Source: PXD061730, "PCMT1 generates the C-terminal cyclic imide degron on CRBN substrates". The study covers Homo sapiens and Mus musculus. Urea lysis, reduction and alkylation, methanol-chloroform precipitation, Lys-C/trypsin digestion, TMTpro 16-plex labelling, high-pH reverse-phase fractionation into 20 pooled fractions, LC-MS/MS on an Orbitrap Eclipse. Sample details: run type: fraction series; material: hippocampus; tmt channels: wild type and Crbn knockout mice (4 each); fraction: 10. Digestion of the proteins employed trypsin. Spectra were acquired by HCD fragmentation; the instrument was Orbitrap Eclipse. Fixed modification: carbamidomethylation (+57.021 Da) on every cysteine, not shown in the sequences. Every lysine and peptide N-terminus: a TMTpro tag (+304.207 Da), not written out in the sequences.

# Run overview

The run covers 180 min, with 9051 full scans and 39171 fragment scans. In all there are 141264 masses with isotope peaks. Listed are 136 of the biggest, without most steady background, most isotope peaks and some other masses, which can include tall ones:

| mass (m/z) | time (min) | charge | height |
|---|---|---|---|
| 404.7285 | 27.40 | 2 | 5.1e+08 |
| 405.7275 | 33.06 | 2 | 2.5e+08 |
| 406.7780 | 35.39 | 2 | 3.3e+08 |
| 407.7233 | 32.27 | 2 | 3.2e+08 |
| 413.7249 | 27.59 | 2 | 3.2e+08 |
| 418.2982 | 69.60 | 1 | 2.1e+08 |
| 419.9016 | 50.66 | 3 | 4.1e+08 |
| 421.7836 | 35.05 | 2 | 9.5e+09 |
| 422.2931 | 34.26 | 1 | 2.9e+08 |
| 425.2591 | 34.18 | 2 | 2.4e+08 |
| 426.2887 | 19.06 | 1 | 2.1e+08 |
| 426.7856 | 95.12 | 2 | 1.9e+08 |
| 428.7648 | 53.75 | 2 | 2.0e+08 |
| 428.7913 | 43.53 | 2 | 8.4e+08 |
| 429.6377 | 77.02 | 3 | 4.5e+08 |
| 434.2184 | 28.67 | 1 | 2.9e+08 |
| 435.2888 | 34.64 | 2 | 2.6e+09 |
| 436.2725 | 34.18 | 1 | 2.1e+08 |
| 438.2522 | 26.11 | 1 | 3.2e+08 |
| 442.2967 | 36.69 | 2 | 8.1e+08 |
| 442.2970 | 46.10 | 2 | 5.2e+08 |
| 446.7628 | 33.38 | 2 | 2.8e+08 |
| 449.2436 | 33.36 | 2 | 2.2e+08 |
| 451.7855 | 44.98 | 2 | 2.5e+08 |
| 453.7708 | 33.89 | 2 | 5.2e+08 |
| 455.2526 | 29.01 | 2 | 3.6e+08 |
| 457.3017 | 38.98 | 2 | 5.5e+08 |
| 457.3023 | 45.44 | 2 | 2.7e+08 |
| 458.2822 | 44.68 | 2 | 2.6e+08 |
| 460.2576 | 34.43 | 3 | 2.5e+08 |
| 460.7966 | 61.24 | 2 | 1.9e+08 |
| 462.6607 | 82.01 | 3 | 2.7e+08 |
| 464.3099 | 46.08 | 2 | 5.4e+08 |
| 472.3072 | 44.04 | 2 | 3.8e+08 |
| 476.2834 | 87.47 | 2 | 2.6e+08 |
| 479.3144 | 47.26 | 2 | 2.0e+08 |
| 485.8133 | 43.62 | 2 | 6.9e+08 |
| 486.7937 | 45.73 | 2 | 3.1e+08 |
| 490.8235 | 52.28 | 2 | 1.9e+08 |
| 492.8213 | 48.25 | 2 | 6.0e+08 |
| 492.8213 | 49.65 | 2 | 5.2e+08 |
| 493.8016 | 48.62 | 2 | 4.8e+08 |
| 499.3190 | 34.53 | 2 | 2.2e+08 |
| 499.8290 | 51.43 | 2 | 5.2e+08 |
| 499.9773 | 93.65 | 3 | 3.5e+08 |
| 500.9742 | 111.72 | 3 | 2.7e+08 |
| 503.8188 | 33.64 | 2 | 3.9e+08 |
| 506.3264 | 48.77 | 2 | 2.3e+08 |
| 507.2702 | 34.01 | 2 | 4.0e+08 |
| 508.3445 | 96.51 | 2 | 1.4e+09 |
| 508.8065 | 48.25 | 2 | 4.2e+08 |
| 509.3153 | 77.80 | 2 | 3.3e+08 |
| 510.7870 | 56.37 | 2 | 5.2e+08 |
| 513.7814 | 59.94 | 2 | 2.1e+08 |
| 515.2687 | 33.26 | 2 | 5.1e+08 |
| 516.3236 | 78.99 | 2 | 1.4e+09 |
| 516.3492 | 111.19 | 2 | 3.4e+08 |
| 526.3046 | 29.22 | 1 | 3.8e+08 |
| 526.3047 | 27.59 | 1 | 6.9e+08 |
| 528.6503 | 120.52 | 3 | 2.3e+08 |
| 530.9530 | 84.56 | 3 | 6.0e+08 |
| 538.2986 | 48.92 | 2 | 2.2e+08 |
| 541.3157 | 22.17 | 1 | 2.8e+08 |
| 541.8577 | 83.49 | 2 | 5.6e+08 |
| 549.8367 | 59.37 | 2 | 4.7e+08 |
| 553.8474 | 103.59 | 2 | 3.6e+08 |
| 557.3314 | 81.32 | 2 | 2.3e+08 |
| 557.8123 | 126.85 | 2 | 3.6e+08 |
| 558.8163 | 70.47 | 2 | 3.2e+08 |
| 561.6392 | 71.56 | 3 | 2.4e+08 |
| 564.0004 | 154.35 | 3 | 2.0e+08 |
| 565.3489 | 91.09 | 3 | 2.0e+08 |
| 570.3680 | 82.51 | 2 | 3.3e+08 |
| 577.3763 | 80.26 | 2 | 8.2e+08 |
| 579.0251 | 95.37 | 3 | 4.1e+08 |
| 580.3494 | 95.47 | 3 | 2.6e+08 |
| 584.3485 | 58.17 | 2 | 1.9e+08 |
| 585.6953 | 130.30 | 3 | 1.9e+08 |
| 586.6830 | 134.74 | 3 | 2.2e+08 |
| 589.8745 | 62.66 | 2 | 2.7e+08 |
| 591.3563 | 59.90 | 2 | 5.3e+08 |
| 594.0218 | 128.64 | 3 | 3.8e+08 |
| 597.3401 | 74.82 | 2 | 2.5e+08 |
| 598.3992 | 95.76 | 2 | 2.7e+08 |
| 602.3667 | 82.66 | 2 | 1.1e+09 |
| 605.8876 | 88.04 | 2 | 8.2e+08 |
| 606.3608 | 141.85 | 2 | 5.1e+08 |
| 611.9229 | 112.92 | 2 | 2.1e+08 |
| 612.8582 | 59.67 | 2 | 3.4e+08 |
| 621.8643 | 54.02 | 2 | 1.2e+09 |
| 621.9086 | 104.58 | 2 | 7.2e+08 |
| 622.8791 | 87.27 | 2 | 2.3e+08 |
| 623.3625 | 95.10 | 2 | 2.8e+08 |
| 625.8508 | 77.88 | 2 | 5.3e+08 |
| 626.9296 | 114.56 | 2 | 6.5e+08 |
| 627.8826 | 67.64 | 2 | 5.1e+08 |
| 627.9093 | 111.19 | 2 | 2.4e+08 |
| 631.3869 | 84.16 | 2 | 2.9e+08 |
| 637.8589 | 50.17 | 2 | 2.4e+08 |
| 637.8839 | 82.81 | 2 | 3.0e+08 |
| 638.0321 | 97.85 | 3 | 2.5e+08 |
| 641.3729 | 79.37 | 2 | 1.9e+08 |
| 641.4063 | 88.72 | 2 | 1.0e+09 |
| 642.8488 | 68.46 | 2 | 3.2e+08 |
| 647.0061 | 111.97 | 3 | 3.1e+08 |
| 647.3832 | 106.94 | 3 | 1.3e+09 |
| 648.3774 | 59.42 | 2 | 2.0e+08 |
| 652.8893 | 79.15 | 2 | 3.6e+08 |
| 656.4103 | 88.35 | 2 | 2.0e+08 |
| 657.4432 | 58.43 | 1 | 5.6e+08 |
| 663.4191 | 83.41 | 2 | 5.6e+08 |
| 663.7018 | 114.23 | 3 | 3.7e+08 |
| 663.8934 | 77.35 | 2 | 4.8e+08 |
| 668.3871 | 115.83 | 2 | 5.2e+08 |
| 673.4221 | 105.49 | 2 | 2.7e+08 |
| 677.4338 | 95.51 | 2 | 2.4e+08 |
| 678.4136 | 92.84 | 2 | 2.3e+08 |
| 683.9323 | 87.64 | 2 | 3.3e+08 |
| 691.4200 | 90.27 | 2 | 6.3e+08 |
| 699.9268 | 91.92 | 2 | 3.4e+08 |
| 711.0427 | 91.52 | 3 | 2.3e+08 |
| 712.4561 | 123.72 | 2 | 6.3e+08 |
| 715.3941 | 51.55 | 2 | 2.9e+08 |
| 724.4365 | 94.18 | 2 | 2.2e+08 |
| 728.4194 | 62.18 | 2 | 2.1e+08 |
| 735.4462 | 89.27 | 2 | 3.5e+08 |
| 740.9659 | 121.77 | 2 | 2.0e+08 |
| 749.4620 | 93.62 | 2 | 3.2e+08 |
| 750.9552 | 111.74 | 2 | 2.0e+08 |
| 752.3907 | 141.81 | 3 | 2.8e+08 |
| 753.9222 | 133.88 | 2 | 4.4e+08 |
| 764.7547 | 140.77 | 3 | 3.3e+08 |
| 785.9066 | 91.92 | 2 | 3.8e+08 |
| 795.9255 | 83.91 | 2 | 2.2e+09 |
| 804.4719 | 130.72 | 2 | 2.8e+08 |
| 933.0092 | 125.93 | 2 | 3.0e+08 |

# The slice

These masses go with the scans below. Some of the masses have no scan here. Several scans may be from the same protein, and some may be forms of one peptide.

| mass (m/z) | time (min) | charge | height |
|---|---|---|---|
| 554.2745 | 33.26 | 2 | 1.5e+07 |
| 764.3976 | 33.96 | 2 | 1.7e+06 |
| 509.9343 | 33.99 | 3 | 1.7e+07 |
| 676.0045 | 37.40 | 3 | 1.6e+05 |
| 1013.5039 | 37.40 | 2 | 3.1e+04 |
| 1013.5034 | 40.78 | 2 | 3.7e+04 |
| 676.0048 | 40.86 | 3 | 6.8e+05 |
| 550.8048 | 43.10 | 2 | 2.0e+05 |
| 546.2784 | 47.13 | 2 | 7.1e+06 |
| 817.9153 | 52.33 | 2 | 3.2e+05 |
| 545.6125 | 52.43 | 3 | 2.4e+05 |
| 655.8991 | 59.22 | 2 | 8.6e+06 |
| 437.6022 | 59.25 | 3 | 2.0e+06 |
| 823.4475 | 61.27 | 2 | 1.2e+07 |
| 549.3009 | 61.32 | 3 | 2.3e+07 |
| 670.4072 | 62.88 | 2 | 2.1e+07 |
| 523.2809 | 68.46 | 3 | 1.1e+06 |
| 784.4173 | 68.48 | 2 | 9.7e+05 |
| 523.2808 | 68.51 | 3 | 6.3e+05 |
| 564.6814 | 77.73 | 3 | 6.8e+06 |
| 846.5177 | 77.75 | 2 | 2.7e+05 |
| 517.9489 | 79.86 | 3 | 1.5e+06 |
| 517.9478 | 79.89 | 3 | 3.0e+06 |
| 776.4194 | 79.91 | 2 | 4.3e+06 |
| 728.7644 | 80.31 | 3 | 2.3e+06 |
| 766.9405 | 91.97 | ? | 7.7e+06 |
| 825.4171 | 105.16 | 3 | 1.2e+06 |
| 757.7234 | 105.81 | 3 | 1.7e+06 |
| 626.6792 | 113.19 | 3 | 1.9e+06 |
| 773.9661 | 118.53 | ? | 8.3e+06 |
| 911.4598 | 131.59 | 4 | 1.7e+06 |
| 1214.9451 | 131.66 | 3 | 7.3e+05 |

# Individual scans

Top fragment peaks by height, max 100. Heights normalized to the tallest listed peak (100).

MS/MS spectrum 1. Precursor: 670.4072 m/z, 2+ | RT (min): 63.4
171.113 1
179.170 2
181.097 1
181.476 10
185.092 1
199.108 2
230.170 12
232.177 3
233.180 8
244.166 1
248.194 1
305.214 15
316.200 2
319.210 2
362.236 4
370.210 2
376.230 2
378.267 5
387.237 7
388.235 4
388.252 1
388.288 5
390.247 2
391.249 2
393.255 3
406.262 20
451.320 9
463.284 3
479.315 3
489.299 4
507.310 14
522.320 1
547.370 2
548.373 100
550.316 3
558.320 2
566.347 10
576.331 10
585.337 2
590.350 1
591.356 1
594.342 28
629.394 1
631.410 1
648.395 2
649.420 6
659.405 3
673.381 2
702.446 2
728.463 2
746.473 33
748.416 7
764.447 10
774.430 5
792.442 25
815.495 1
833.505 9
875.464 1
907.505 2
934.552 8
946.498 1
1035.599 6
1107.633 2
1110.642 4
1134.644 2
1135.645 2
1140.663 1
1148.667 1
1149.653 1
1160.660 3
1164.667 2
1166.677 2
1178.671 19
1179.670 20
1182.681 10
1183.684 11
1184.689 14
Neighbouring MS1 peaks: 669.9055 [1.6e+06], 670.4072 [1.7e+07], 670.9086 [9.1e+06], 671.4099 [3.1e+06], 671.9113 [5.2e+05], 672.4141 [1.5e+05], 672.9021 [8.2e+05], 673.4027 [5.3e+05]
Proposed sequence: TTSPTPK
Probability correct: 99%
From: Protein bassoon (Bsn, O88737)
What each peak is: 171.113 internal PT-CO, 181.097 internal PT-H2O, 185.092 internal SP, 199.108 internal PT, 305.214 whole tag, 378.267 a1, 406.262 b1, 451.320 y1, 479.315 a2, 489.299 b2-H2O, 507.310 b2, 548.373 y2, 566.347 a3, 576.331 b3-H2O, 594.342 b3, 631.410 y3-H2O, 649.420 y3, 673.381 b4-H2O, 728.463 y4-H2O, 746.473 y4, 764.447 a5, 774.430 b5-H2O, 792.442 b5, 815.495 y5-H2O, 833.505 y5, 934.552 y6

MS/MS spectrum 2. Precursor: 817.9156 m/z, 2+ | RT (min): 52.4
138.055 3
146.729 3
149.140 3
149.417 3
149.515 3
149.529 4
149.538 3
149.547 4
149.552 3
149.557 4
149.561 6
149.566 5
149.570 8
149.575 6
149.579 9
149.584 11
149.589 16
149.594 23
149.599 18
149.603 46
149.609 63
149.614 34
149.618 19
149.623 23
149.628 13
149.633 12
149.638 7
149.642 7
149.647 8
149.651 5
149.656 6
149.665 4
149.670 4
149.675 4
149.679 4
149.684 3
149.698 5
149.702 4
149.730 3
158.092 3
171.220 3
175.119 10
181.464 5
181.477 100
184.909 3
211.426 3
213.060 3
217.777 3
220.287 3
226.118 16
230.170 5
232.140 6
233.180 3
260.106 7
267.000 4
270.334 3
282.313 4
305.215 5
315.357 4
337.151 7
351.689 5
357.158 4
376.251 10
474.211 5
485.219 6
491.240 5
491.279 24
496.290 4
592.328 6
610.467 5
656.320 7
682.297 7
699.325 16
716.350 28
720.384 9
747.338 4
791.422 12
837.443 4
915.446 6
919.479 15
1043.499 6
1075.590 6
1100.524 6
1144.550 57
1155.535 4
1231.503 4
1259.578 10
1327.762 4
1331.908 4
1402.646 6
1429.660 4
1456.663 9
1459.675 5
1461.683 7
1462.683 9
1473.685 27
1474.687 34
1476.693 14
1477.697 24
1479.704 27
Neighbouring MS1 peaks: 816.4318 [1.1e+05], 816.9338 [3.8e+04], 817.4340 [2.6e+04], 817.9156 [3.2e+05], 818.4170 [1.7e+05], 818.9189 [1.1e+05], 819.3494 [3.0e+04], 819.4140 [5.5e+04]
Proposed sequence: ADTQAQPQMQGR
Probability correct: 99%
From: Protein bassoon (Bsn, O88737)
What each peak is: 158.092 y1-NH3, 175.119 y1, 232.140 y2, 305.215 whole tag, 357.158 internal PQM, 376.251 b1, 474.211 y4-NH3, 485.219 internal QPQM, 491.240 y4, 491.279 b2, 592.328 b3, 699.325 y6-NH3, 716.350 y6, 720.384 b4, 791.422 b5, 915.446 y8, 919.479 b6, 1043.499 y9, 1144.550 y10, 1259.578 y11

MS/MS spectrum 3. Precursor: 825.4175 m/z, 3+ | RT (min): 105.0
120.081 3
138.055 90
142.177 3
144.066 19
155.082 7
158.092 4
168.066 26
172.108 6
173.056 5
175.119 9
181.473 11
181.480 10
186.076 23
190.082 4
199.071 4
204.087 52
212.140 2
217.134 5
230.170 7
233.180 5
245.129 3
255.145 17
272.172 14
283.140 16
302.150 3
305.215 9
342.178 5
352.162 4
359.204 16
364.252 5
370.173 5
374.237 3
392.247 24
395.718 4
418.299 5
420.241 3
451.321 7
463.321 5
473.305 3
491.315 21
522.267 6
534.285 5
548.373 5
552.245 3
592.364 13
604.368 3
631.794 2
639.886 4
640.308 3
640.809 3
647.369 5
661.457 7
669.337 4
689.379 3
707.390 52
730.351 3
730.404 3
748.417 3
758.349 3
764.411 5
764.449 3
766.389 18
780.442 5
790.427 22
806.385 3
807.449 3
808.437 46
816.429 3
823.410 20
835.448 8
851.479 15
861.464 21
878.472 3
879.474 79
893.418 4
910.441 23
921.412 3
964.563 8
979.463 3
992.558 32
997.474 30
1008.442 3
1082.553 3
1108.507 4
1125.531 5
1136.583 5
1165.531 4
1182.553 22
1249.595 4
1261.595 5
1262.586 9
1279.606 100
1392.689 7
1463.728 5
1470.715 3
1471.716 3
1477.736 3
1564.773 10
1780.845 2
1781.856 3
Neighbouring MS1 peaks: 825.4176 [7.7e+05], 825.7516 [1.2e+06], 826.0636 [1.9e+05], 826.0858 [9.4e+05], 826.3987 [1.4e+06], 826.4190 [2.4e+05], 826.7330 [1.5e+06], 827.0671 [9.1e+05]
Proposed sequence: no peptide assigned

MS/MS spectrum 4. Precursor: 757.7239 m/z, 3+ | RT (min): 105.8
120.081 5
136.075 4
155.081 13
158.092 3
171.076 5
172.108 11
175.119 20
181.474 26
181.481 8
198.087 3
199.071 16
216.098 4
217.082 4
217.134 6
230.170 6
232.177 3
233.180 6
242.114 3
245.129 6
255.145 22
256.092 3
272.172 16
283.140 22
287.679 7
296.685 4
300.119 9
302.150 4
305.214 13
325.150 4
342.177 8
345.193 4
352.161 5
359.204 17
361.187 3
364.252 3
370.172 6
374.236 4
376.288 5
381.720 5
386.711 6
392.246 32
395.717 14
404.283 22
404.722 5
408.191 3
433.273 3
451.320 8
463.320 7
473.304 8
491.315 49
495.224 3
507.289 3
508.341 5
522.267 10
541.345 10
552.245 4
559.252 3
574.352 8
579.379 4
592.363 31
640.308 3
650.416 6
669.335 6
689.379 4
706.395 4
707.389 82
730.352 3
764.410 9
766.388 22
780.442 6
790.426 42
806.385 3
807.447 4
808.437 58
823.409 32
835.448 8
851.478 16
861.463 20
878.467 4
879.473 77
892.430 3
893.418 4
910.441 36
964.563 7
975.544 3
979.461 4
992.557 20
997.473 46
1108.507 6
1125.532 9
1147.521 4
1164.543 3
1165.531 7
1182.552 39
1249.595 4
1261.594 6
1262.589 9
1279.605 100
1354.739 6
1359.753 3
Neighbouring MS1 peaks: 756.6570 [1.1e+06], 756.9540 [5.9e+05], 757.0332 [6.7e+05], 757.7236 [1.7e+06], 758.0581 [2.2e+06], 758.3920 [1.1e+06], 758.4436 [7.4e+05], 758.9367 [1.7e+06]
Proposed sequence: SVTDTALPGQSSGPFYSPR
Probability correct: 99%
From: Protein bassoon (Bsn, O88737)
What each peak is: 120.081 F immonium, 136.075 Y immonium, 155.081 internal PG, 158.092 y1-NH3, 175.119 y1, 198.087 internal QS-H2O, 199.071 internal TD-H2O, 216.098 internal QS, 217.082 internal TD, 217.134 internal PF-CO, 242.114 internal SGP, 245.129 internal PF, 255.145 y2-NH3, 272.172 y2, 283.140 internal PGQ, 302.150 internal GPF, 305.214 whole tag, 342.177 y3-NH3, 359.204 y3, 364.252 a1, 370.172 internal PGQS, 392.246 b1, 408.191 internal PFY, 463.320 a2, 473.304 b2-H2O, 491.315 b2, 495.224 internal PFYS, 522.267 y4, 574.352 b3-H2O, 592.363 b3, 640.308 y12 2+, 669.335 y5, 689.379 b4-H2O, 707.389 b4, 766.388 y6, 780.442 a5, 790.426 b5-H2O, 806.385 y7-NH3, 808.437 b5, 823.409 y7, 851.478 a6, 861.463 b6-H2O, 879.473 b6, 892.430 y8-H2O, 893.418 y8-NH3, 910.441 y8, 964.563 a7, 979.461 y9-H2O, 992.557 b7, 997.473 y9, 1108.507 y10-NH3, 1125.532 y10, 1164.543 y11-H2O, 1165.531 y11-NH3, 1182.552 y11, 1261.594 y12-H2O, 1262.589 y12-NH3, 1279.605 y12

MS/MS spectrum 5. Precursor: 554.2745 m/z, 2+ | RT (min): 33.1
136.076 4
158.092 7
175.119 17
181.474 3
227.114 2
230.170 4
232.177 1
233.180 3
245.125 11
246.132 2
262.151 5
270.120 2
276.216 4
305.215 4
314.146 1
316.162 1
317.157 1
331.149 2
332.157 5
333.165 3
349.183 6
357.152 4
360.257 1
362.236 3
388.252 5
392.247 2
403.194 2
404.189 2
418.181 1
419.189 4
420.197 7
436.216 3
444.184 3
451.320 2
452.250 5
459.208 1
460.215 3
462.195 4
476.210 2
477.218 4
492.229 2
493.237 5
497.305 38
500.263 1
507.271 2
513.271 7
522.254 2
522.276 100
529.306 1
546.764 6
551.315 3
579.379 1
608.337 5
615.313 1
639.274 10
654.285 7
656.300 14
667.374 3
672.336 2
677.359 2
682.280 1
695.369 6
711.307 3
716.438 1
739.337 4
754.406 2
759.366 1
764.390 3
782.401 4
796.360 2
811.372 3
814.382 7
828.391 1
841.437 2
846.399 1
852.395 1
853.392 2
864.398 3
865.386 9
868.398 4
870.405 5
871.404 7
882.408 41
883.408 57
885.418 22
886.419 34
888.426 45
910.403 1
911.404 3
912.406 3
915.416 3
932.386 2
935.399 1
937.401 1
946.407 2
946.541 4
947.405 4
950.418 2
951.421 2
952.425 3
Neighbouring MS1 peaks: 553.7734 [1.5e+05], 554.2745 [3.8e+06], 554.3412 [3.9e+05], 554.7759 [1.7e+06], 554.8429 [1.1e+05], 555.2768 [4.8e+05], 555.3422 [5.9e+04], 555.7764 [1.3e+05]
Proposed sequence: M(+15.99)YGSSSR
Probability correct: 99%
From: Protein bassoon (Bsn, O88737)
What each peak is: 136.076 Y immonium, 158.092 y1-NH3, 175.119 y1, 245.125 y2-NH3, 262.151 y2, 305.215 whole tag, 332.157 y3-NH3, 349.183 y3, 419.189 y4-NH3, 436.216 y4, 452.250 b1, 476.210 y5-NH3, 493.237 y5, 522.276 p-CH4SO 2+, 551.315 b2-CH4SO, 608.337 b3-CH4SO, 615.313 b2, 639.274 y6-NH3, 656.300 y6, 672.336 b3, 695.369 b4-CH4SO, 759.366 b4, 782.401 b5-CH4SO, 828.391 b5-H2O, 846.399 b5, 915.416 b6-H2O

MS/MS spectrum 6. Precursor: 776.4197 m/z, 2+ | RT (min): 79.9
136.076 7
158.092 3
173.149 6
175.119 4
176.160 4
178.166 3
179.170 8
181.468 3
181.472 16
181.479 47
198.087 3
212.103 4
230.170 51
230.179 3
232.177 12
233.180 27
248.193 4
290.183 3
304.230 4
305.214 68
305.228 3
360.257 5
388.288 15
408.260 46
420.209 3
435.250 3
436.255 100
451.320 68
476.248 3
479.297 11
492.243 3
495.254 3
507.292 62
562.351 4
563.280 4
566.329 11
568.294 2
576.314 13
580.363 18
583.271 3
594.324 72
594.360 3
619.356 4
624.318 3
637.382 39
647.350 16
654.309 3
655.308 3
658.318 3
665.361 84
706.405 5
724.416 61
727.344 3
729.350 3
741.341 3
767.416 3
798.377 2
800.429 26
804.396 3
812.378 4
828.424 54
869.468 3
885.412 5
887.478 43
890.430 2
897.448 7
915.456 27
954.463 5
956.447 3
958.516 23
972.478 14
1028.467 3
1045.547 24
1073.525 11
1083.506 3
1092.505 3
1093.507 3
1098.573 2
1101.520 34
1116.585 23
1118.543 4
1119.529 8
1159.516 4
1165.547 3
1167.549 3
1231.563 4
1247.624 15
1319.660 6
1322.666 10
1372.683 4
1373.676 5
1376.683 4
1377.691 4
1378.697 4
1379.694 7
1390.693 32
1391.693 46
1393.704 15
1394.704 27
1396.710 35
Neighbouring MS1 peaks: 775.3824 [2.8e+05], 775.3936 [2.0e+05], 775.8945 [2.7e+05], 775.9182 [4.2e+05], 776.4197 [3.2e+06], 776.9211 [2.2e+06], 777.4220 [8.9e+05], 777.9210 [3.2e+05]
Proposed sequence: MASAYSGEK
Probability correct: 99%
From: Protein bassoon (Bsn, O88737)
What each peak is: 136.076 Y immonium, 305.214 whole tag, 408.260 a1, 436.255 b1, 451.320 y1, 479.297 a2, 507.292 b2, 562.351 y2-H2O, 566.329 a3, 576.314 b3-H2O, 580.363 y2, 594.324 b3, 637.382 y3, 647.350 b4-H2O, 665.361 b4, 706.405 y4-H2O, 724.416 y4, 767.416 p-H2O 2+, 800.429 a5, 828.424 b5, 869.468 y5-H2O, 887.478 y5, 897.448 b6-H2O, 915.456 b6, 954.463 b7-H2O, 958.516 y6, 972.478 b7, 1045.547 y7, 1073.525 a8, 1083.506 b8-H2O, 1098.573 y8-H2O, 1101.520 b8, 1116.585 y8

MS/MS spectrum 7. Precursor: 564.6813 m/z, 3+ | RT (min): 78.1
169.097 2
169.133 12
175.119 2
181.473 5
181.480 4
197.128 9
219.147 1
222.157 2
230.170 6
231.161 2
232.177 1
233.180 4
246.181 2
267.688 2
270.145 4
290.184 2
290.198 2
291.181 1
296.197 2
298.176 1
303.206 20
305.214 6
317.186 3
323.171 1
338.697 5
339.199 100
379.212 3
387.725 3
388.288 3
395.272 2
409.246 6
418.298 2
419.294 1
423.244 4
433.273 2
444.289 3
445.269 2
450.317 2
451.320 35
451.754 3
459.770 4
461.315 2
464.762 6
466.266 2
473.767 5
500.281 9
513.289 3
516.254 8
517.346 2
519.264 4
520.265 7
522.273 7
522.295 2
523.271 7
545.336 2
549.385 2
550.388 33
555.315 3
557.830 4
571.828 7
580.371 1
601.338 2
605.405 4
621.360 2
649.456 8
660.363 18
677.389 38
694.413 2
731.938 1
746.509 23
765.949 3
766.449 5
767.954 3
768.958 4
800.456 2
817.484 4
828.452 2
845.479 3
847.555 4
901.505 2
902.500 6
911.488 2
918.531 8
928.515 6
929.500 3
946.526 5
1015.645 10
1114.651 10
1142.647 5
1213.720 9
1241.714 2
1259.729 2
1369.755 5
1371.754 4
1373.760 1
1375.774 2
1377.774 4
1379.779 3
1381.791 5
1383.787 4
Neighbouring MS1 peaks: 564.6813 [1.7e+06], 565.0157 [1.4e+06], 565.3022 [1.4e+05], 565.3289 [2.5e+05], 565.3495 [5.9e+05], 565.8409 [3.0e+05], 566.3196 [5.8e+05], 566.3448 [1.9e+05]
Proposed sequence: RTDPATPVVK
Probability correct: 99%
From: Protein bassoon (Bsn, O88737)
What each peak is: 169.097 internal PA, 169.133 internal PV-CO, 197.128 internal PV, 231.161 b1 2+, 270.145 internal PAT, 296.197 internal PVV, 298.176 internal TPV, 305.214 whole tag, 339.199 b3 2+, 379.212 b4-NH3 2+, 387.725 b4 2+, 423.244 b5 2+, 451.320 y1, 461.315 b1, 464.762 b6-H2O 2+, 466.266 internal PATPV, 473.767 b6 2+, 513.289 b7-H2O 2+, 522.295 b7 2+, 545.336 b2-NH3, 550.388 y2, 571.828 b8 2+, 621.360 b9 2+, 649.456 y3, 660.363 b3-NH3, 677.389 b3, 746.509 y4, 817.484 a5, 828.452 b5-NH3, 845.479 b5, 847.555 y5, 918.531 a6, 928.515 b6-H2O, 929.500 b6-NH3, 946.526 b6, 1015.645 y7, 1114.651 a8, 1142.647 b8, 1213.720 y9-H2O, 1241.714 b9

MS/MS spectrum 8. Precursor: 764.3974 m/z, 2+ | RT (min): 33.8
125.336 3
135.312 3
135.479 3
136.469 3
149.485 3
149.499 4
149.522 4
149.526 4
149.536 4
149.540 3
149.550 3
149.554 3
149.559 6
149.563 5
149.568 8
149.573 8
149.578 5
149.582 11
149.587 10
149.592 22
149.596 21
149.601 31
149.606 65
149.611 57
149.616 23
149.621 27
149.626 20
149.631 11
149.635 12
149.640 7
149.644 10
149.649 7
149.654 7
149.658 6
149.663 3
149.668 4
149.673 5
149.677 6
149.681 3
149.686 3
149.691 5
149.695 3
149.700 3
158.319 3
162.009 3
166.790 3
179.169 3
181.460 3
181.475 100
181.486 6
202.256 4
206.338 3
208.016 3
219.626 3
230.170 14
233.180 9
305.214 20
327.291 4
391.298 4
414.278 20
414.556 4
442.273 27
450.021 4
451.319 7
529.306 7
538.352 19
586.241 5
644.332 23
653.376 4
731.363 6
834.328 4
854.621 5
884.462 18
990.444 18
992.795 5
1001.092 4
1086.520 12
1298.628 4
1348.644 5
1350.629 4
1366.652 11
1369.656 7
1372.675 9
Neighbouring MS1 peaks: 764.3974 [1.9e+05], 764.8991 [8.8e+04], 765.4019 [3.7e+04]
Proposed sequence: HSDSGSDSK
Probability correct: 99%
From: Protein bassoon (Bsn, O88737)
What each peak is: 305.214 whole tag, 414.278 a1, 442.273 b1, 451.319 y1, 529.306 b2, 538.352 y2, 644.332 b3, 653.376 y3, 731.363 b4, 884.462 y6, 990.444 b7, 1086.520 y8

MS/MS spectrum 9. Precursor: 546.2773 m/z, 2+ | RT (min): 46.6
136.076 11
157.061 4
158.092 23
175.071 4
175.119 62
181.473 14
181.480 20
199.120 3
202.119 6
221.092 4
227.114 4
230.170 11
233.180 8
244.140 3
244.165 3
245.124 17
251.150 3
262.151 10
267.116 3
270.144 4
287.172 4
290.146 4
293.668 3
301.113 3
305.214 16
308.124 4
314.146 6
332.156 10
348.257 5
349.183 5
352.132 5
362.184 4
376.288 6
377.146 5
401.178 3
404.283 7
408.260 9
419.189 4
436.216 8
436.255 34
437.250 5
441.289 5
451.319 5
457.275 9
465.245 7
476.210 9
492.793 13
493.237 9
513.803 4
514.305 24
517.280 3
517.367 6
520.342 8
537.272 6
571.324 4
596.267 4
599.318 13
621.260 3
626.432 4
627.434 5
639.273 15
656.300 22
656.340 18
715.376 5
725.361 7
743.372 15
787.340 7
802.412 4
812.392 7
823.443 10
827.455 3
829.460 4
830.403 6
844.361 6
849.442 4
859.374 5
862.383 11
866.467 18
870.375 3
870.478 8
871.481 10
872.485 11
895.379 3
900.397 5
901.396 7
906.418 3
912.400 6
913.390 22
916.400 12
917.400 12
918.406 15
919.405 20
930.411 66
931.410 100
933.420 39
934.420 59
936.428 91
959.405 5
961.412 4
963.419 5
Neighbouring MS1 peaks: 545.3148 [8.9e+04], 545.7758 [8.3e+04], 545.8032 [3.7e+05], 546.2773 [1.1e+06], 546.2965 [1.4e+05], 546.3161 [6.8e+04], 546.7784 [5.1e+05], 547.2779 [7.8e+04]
Relative to scan 5, this peptide measures about 15.99 Da lighter. Shared peaks include scan 5's y1, y2, y3, y4, y5 and y6. Moved by the same mass: scan 5's b1 to 436.255, b2 to 599.318, b3 to 656.340, b4 to 743.372, b5 to 830.403.
Proposed sequence: MYGSSSR
Probability correct: 99%
From: Protein bassoon (Bsn, O88737)
What each peak is: 136.076 Y immonium, 158.092 y1-NH3, 175.119 y1, 244.140 y2-H2O, 245.124 y2-NH3, 262.151 y2, 305.214 whole tag, 308.124 internal YGS, 332.156 y3-NH3, 349.183 y3, 408.260 a1, 419.189 y4-NH3, 436.216 y4, 436.255 b1, 476.210 y5-NH3, 493.237 y5, 537.272 p-H2O 2+, 571.324 a2, 599.318 b2, 639.273 y6-NH3, 656.300 y6, 656.340 b3, 715.376 a4, 725.361 b4-H2O, 743.372 b4, 802.412 a5, 812.392 b5-H2O, 830.403 b5

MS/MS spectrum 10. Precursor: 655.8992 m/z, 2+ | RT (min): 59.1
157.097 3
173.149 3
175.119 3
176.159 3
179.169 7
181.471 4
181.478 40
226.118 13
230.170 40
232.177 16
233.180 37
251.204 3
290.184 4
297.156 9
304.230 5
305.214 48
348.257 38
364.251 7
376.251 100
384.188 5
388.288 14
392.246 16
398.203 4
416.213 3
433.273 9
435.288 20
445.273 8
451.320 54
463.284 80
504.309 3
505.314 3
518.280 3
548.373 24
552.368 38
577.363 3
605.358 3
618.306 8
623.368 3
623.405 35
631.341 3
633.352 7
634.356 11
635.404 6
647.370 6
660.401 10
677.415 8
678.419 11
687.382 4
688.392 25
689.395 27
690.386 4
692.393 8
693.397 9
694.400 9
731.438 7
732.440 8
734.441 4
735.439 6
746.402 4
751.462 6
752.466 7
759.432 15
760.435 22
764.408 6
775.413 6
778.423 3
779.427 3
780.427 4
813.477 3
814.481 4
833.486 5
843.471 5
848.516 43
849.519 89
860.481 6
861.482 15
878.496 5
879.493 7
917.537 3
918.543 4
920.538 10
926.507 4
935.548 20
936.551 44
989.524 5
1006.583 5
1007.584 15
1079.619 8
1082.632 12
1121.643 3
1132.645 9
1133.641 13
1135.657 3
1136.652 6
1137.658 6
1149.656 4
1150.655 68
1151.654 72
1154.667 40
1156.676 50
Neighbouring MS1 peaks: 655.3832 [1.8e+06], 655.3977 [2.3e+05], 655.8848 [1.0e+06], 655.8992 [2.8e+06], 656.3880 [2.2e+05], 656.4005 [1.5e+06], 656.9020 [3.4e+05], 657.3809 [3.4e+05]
Proposed sequence: ASPQATK
Probability correct: 99%
From: Protein bassoon (Bsn, O88737)
What each peak is: 297.156 internal PQA, 305.214 whole tag, 348.257 a1, 376.251 b1, 384.188 internal SPQA, 398.203 internal PQAT, 435.288 a2, 445.273 b2-H2O, 451.320 y1, 463.284 b2, 552.368 y2, 623.405 y3, 660.401 a4, 688.392 b4, 731.438 a5, 734.441 y4-NH3, 751.462 y4, 759.432 b5, 848.516 y5, 860.481 b6, 917.537 y6-H2O, 918.543 y6-H2O iso1, 935.548 y6

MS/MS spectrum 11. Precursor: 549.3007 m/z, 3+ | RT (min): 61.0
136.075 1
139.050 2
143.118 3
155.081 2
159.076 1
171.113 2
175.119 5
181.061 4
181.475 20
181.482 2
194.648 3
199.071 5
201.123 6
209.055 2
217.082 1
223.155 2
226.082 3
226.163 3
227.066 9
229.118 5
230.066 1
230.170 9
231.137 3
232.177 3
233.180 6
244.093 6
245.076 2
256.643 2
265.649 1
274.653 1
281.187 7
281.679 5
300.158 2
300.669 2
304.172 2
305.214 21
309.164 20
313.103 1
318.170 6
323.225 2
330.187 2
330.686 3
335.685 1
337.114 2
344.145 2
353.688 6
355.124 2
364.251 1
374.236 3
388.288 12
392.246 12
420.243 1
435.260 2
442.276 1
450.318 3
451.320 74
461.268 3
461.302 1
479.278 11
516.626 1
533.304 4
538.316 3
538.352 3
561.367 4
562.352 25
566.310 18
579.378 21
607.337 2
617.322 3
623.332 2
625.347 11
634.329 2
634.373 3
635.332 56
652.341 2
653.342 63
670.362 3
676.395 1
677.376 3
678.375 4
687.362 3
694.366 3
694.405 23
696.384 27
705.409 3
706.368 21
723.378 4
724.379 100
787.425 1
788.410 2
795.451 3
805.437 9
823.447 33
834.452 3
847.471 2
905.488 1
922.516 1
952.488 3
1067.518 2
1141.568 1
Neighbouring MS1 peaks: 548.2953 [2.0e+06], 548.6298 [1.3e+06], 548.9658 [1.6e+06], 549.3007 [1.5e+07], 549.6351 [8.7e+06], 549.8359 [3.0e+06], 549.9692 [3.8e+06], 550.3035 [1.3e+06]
Proposed sequence: SSSSAVEDQK
Probability correct: 99%
From: Protein bassoon (Bsn, O88737)
What each peak is: 143.118 internal AV-CO, 159.076 internal SA, 171.113 internal AV, 201.123 internal VE-CO, 217.082 internal ED-CO, 226.163 y1 2+, 227.066 internal ED-H2O, 229.118 internal VE, 244.093 internal DQ, 245.076 internal ED, 281.679 y2-NH3 2+, 305.214 whole tag, 344.145 internal VED, 364.251 a1, 392.246 b1, 451.320 y1, 461.268 b2-H2O, 479.278 b2, 538.316 a3, 561.367 y2-H2O, 562.352 y2-NH3, 566.310 b3, 579.378 y2, 625.347 a4, 635.332 b4-H2O, 653.342 b4, 676.395 y3-H2O, 677.376 y3-NH3, 694.405 y3, 696.384 a5, 706.368 b5-H2O, 724.379 b5, 795.451 a6, 805.437 b6-H2O, 823.447 b6, 905.488 y5-NH3, 922.516 y5, 952.488 b7, 1067.518 b8

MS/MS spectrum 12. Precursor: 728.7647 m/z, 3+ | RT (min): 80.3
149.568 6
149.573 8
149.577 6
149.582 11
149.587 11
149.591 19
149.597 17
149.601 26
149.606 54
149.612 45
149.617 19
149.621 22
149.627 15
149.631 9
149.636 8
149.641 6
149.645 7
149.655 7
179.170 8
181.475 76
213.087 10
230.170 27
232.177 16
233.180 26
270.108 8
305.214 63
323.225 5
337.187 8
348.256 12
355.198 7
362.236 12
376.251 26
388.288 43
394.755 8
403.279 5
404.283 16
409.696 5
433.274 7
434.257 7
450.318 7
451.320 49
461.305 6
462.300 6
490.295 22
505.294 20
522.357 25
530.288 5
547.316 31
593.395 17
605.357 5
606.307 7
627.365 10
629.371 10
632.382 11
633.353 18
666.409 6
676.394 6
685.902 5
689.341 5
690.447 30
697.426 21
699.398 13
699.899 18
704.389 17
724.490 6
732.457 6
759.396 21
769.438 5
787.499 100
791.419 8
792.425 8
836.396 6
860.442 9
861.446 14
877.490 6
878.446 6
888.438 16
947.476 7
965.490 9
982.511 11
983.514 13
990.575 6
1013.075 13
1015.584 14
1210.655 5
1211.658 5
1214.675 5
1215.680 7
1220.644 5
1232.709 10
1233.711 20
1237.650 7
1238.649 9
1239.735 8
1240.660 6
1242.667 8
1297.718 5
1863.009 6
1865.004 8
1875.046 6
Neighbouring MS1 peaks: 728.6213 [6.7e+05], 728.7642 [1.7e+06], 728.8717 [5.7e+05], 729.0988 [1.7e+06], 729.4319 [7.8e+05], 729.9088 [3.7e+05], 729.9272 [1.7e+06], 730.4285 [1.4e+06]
Proposed sequence: AEQASSSKPPAAK
Probability correct: 99%
From: Protein bassoon (Bsn, O88737)
What each peak is: 305.214 whole tag, 337.187 internal PPAA, 348.256 a1, 376.251 b1, 451.320 y1, 505.294 b2, 522.357 y2, 593.395 y3, 605.357 a3, 633.353 b3, 676.394 a4, 690.447 y4, 699.398 b8 2+, 699.899 b8 2+ iso1, 704.389 b4, 787.499 y5, 791.419 b5, 860.442 b6-H2O, 878.446 b6, 947.476 b7-H2O, 965.490 b7

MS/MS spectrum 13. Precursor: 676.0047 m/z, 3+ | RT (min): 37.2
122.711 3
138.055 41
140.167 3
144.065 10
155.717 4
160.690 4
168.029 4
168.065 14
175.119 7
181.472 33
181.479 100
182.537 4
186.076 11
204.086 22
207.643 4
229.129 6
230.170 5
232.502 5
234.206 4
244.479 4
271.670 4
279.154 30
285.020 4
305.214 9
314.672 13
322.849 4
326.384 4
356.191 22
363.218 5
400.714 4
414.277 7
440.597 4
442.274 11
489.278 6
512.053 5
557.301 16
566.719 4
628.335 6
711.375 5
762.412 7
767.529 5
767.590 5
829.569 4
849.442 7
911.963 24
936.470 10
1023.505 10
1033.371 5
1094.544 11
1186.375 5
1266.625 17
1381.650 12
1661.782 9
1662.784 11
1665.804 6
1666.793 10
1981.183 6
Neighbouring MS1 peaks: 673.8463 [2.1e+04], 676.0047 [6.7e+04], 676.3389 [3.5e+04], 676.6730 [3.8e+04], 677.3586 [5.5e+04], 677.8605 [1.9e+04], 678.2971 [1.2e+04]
Proposed sequence: HDATASSSTTAAATAR + O-linked sugar of composition HexNAc1 (+203.079 Da) (site open)
Probability correct: 90%
From: Protein bassoon (Bsn, O88737)
What each peak is: 138.055 HexNAc fragment oxonium, 144.065 HexNAc fragment oxonium, 168.065 HexNAc-2H2O oxonium, 175.119 y1, 186.076 HexNAc-H2O oxonium, 204.086 HexNAc oxonium, 229.129 y2-NH3, 279.154 b2 2+, 305.214 whole tag, 314.672 b3 2+, 356.191 b4-H2O 2+, 400.714 b5 2+, 414.277 a1, 442.274 b1, 489.278 y5, 557.301 b2, 628.335 b3, 711.375 b4-H2O, 762.412 y8, 849.442 y9, 911.963 Y0 2+, 936.470 y10, 1023.505 y11, 1094.544 y12, 1266.625 y14, 1381.650 y15

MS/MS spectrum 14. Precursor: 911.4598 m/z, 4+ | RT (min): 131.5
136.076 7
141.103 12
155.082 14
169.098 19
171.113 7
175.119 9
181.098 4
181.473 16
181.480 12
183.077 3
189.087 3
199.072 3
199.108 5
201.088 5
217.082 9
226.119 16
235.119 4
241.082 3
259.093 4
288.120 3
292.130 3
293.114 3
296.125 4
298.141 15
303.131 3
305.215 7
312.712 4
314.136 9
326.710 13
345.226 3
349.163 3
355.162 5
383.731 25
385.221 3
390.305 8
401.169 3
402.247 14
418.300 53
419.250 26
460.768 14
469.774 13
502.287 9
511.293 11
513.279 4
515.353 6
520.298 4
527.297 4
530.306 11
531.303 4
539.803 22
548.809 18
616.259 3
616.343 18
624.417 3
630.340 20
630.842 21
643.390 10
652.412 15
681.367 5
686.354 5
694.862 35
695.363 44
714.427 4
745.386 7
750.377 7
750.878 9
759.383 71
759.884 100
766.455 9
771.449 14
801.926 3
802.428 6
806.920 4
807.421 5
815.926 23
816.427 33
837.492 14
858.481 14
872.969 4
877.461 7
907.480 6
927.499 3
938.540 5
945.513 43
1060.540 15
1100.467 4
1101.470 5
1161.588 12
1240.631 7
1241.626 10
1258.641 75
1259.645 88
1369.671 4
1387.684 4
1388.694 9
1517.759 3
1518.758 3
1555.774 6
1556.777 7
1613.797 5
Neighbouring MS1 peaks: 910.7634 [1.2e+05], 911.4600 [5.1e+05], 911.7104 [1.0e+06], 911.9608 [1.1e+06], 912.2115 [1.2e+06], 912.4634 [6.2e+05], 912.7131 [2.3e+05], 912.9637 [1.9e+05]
Proposed sequence: LPHNATTGYEELLSEAGPAEPTDSSGALQGGLR
Probability correct: 99%
From: Protein bassoon (Bsn, O88737)
What each peak is: 136.076 Y immonium, 141.103 internal PA-CO, 155.082 internal GP, 169.098 internal PA, 171.113 internal GL, 175.119 y1, 181.098 internal PT-H2O, 183.077 internal EA-H2O, 189.087 internal SE-CO, 199.072 internal SE-H2O, 199.108 internal PT, 201.088 internal EA, 217.082 internal SE, 226.119 internal AGP, 235.119 internal PH, 241.082 internal EE-H2O, 259.093 internal EE, 288.120 internal SEA, 293.114 internal YE, 296.125 internal PTD-H2O, 298.141 internal PAE, 303.131 internal SSGA, 305.215 whole tag, 314.136 internal PTD, 326.710 b3 2+, 345.226 y3, 349.163 internal PHN, 355.162 internal EAGP, 383.731 b4 2+, 385.221 y4-NH3, 390.305 a1, 401.169 internal PTDS, 402.247 y4, 418.300 b1, 419.250 b5 2+, 460.768 b6-H2O 2+, 469.774 b6 2+, 511.293 b7-H2O 2+, 513.279 y5-NH3, 515.353 b2, 520.298 b7 2+, 530.306 y5, 539.803 b8-H2O 2+, 548.809 b8 2+, 624.417 a3, 630.340 b9 2+, 630.842 b9 2+ iso1, 643.390 y6, 652.412 b3, 686.354 b10-NH3 2+, 694.862 b10 2+, 695.363 b10 2+ iso1, 714.427 y7, 750.377 b11-H2O 2+, 750.878 b11-H2O 2+ iso1, 759.383 b11 2+, 759.884 b11 2+ iso1, 766.455 b4, 771.449 y8, 806.920 b12-H2O 2+, 807.421 b12-H2O 2+ iso1, 815.926 b12 2+, 816.427 b12 2+ iso1, 837.492 b5, 858.481 y9, 927.499 y10-H2O, 938.540 b6, 945.513 y10, 1060.540 y11, 1161.588 y12, 1240.631 y13-H2O, 1241.626 b21 2+, 1258.641 y13, 1259.645 y13 iso1, 1369.671 y14-H2O, 1387.684 y14, 1517.759 b11, 1518.758 b11 iso1, 1555.774 y16, 1556.777 y16 iso1

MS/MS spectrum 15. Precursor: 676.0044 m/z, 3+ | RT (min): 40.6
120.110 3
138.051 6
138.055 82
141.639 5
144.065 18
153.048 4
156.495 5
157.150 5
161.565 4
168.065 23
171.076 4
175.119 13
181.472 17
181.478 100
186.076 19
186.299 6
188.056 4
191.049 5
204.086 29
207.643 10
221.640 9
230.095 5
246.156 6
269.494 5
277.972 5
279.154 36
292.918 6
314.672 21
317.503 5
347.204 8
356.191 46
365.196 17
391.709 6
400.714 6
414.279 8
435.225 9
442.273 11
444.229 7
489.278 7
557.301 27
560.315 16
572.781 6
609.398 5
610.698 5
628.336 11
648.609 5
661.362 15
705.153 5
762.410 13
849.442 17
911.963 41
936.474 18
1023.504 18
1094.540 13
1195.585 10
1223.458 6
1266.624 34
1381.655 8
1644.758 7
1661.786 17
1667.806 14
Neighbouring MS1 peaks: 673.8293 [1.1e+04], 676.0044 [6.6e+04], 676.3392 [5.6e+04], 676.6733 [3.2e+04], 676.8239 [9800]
Proposed sequence: HDATASSSTTAAATAR with O-linked sugar of composition HexNAc1 (+203.079 Da); the site is not settled
Probability correct: 90%
From: Protein bassoon (Bsn, O88737)
What each peak is: 138.055 HexNAc fragment oxonium, 144.065 HexNAc fragment oxonium, 168.065 HexNAc-2H2O oxonium, 175.119 y1, 186.076 HexNAc-H2O oxonium, 204.086 HexNAc oxonium, 221.640 b1 2+, 246.156 y2, 279.154 b2 2+, 314.672 b3 2+, 347.204 y3, 356.191 b4-H2O 2+, 365.196 b4 2+, 391.709 b5-H2O 2+, 400.714 b5 2+, 414.279 a1, 435.225 b6-H2O 2+, 442.273 b1, 444.229 b6 2+, 489.278 y5, 557.301 b2, 560.315 y6, 572.781 b9-H2O 2+, 628.336 b3, 661.362 y7, 762.410 y8, 849.442 y9, 911.963 Y0 2+, 936.474 y10, 1023.504 y11, 1094.540 y12, 1195.585 y13, 1266.624 y14, 1381.655 y15

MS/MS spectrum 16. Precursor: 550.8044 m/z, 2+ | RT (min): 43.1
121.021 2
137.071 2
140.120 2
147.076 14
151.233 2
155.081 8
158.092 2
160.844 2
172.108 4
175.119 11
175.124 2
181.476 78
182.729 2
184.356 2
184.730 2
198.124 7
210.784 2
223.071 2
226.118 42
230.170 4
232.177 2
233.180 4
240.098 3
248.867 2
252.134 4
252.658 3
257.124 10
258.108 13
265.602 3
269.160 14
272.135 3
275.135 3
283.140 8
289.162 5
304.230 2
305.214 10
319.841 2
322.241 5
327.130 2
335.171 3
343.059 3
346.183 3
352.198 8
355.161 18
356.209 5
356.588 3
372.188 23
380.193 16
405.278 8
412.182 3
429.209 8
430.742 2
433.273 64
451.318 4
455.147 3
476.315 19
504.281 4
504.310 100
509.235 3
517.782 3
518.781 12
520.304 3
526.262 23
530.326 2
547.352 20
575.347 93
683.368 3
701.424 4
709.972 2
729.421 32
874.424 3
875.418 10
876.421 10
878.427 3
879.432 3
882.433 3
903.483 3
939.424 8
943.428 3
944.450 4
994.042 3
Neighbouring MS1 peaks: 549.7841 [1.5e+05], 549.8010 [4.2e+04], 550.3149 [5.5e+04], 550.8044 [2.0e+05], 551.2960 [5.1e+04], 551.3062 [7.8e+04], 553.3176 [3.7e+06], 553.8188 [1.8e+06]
Proposed sequence: QAAPGPQQ
Probability correct: 99%
From: Protein bassoon (Bsn, O88737)
What each peak is: 147.076 y1, 155.081 internal PG, 198.124 internal PQ-CO, 226.118 internal PQ, 252.134 internal PGP, 257.124 y2-H2O, 258.108 y2-NH3, 275.135 y2, 283.140 internal GPQ, 305.214 whole tag, 355.161 y3-NH3, 372.188 y3, 380.193 internal PGPQ, 405.278 a1, 412.182 y4-NH3, 429.209 y4, 433.273 b1, 476.315 a2, 504.310 b2, 509.235 y5-NH3, 526.262 y5, 547.352 a3, 575.347 b3, 701.424 a5, 729.421 b5

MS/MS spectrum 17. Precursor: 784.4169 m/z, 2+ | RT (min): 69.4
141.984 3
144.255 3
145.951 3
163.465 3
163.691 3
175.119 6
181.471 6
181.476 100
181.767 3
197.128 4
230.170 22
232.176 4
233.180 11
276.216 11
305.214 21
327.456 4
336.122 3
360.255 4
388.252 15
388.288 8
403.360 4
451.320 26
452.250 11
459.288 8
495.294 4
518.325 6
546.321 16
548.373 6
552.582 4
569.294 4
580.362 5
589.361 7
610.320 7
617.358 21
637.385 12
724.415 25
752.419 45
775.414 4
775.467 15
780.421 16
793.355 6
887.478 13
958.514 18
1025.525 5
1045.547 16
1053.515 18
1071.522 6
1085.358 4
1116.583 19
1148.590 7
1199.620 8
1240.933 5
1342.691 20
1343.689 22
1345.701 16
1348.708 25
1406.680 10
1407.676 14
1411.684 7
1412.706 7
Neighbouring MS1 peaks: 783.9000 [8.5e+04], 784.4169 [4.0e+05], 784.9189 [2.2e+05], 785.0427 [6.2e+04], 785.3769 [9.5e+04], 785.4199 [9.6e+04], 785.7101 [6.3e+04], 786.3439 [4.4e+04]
Against scan 6, this peptide measures about 15.99 Da heavier. Recurring here: that scan's y1, y2, y3, y4, y5, y6, y7 and y8. Moved by the same mass: that scan's b1 to 452.250, b3 to 610.320.
Proposed sequence: M(+15.99)ASAYSGEK
Probability correct: 99%
From: Protein bassoon (Bsn, O88737)
What each peak is: 305.214 whole tag, 451.320 y1, 452.250 b1, 459.288 b2-CH4SO, 495.294 a2, 546.321 b3-CH4SO, 580.362 y2, 610.320 b3, 617.358 b4-CH4SO, 637.385 y3, 724.415 y4, 752.419 p-CH4SO 2+, 775.414 p-H2O 2+, 780.421 b5-CH4SO, 887.478 y5, 958.514 y6, 1045.547 y7, 1053.515 b8-CH4SO, 1116.583 y8

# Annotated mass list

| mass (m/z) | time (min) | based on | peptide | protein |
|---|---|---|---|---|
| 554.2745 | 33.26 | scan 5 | M(+15.99)YGSSSR | Bsn |
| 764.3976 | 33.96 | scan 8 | HSDSGSDSK | Bsn |
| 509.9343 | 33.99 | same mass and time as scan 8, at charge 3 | HSDSGSDSK | Bsn |
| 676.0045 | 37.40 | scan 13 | HDATASSSTTAAATAR, carrying O-linked sugar of composition HexNAc1 (+203.079 Da) at an undetermined site | Bsn |
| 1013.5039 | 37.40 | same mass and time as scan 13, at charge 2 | HDATASSSTTAAATAR plus O-linked sugar of composition HexNAc1 (+203.079 Da), site not determined | Bsn |
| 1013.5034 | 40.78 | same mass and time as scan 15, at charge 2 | HDATASSSTTAAATAR and O-linked sugar of composition HexNAc1 (+203.079 Da), position not fixed by the fragments | Bsn |
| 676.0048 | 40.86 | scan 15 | HDATASSSTTAAATAR plus O-linked sugar of composition HexNAc1 (+203.079 Da), site not determined | Bsn |
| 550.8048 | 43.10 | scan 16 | QAAPGPQQ | Bsn |
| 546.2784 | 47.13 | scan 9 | MYGSSSR | Bsn |
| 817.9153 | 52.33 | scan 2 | ADTQAQPQMQGR | Bsn |
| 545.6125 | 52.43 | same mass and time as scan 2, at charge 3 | ADTQAQPQMQGR | Bsn |
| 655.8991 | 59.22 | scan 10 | ASPQATK | Bsn |
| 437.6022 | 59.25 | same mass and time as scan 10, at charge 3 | ASPQATK | Bsn |
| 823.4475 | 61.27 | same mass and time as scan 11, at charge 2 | SSSSAVEDQK | Bsn |
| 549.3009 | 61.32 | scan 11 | SSSSAVEDQK | Bsn |
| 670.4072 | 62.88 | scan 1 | TTSPTPK | Bsn |
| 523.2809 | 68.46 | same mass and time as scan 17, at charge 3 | M(+15.99)ASAYSGEK | Bsn |
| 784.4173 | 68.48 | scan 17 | M(+15.99)ASAYSGEK | Bsn |
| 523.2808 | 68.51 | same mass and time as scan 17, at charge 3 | M(+15.99)ASAYSGEK | Bsn |
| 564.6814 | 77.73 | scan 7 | RTDPATPVVK | Bsn |
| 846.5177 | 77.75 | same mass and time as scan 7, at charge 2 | RTDPATPVVK | Bsn |
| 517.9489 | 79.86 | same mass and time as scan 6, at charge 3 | MASAYSGEK | Bsn |
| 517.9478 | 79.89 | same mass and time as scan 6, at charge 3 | MASAYSGEK | Bsn |
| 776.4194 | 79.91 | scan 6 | MASAYSGEK | Bsn |
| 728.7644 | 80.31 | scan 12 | AEQASSSKPPAAK | Bsn |
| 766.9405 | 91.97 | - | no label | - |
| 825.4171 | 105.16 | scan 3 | no label | - |
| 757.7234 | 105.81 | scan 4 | SVTDTALPGQSSGPFYSPR | Bsn |
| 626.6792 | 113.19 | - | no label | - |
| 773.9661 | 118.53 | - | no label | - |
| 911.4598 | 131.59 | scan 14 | LPHNATTGYEELLSEAGPAEPTDSSGALQGGLR | Bsn |
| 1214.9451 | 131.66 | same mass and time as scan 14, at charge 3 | LPHNATTGYEELLSEAGPAEPTDSSGALQGGLR | Bsn |

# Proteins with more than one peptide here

- Scans 1, 2, 4, 5, 6, 7, 8, 9, 10, 11, 12, 13, 14, 15, 16 and 17: 13 peptides of Protein bassoon (Bsn, O88737). These scans cover residues 88-94, 571-577, 654-663, 765-774, 907-939, 1932-1950, 2644-2668, 3446-3452, 3455-3463, 3748-3767 and 3854-3866 of its 3942 residues.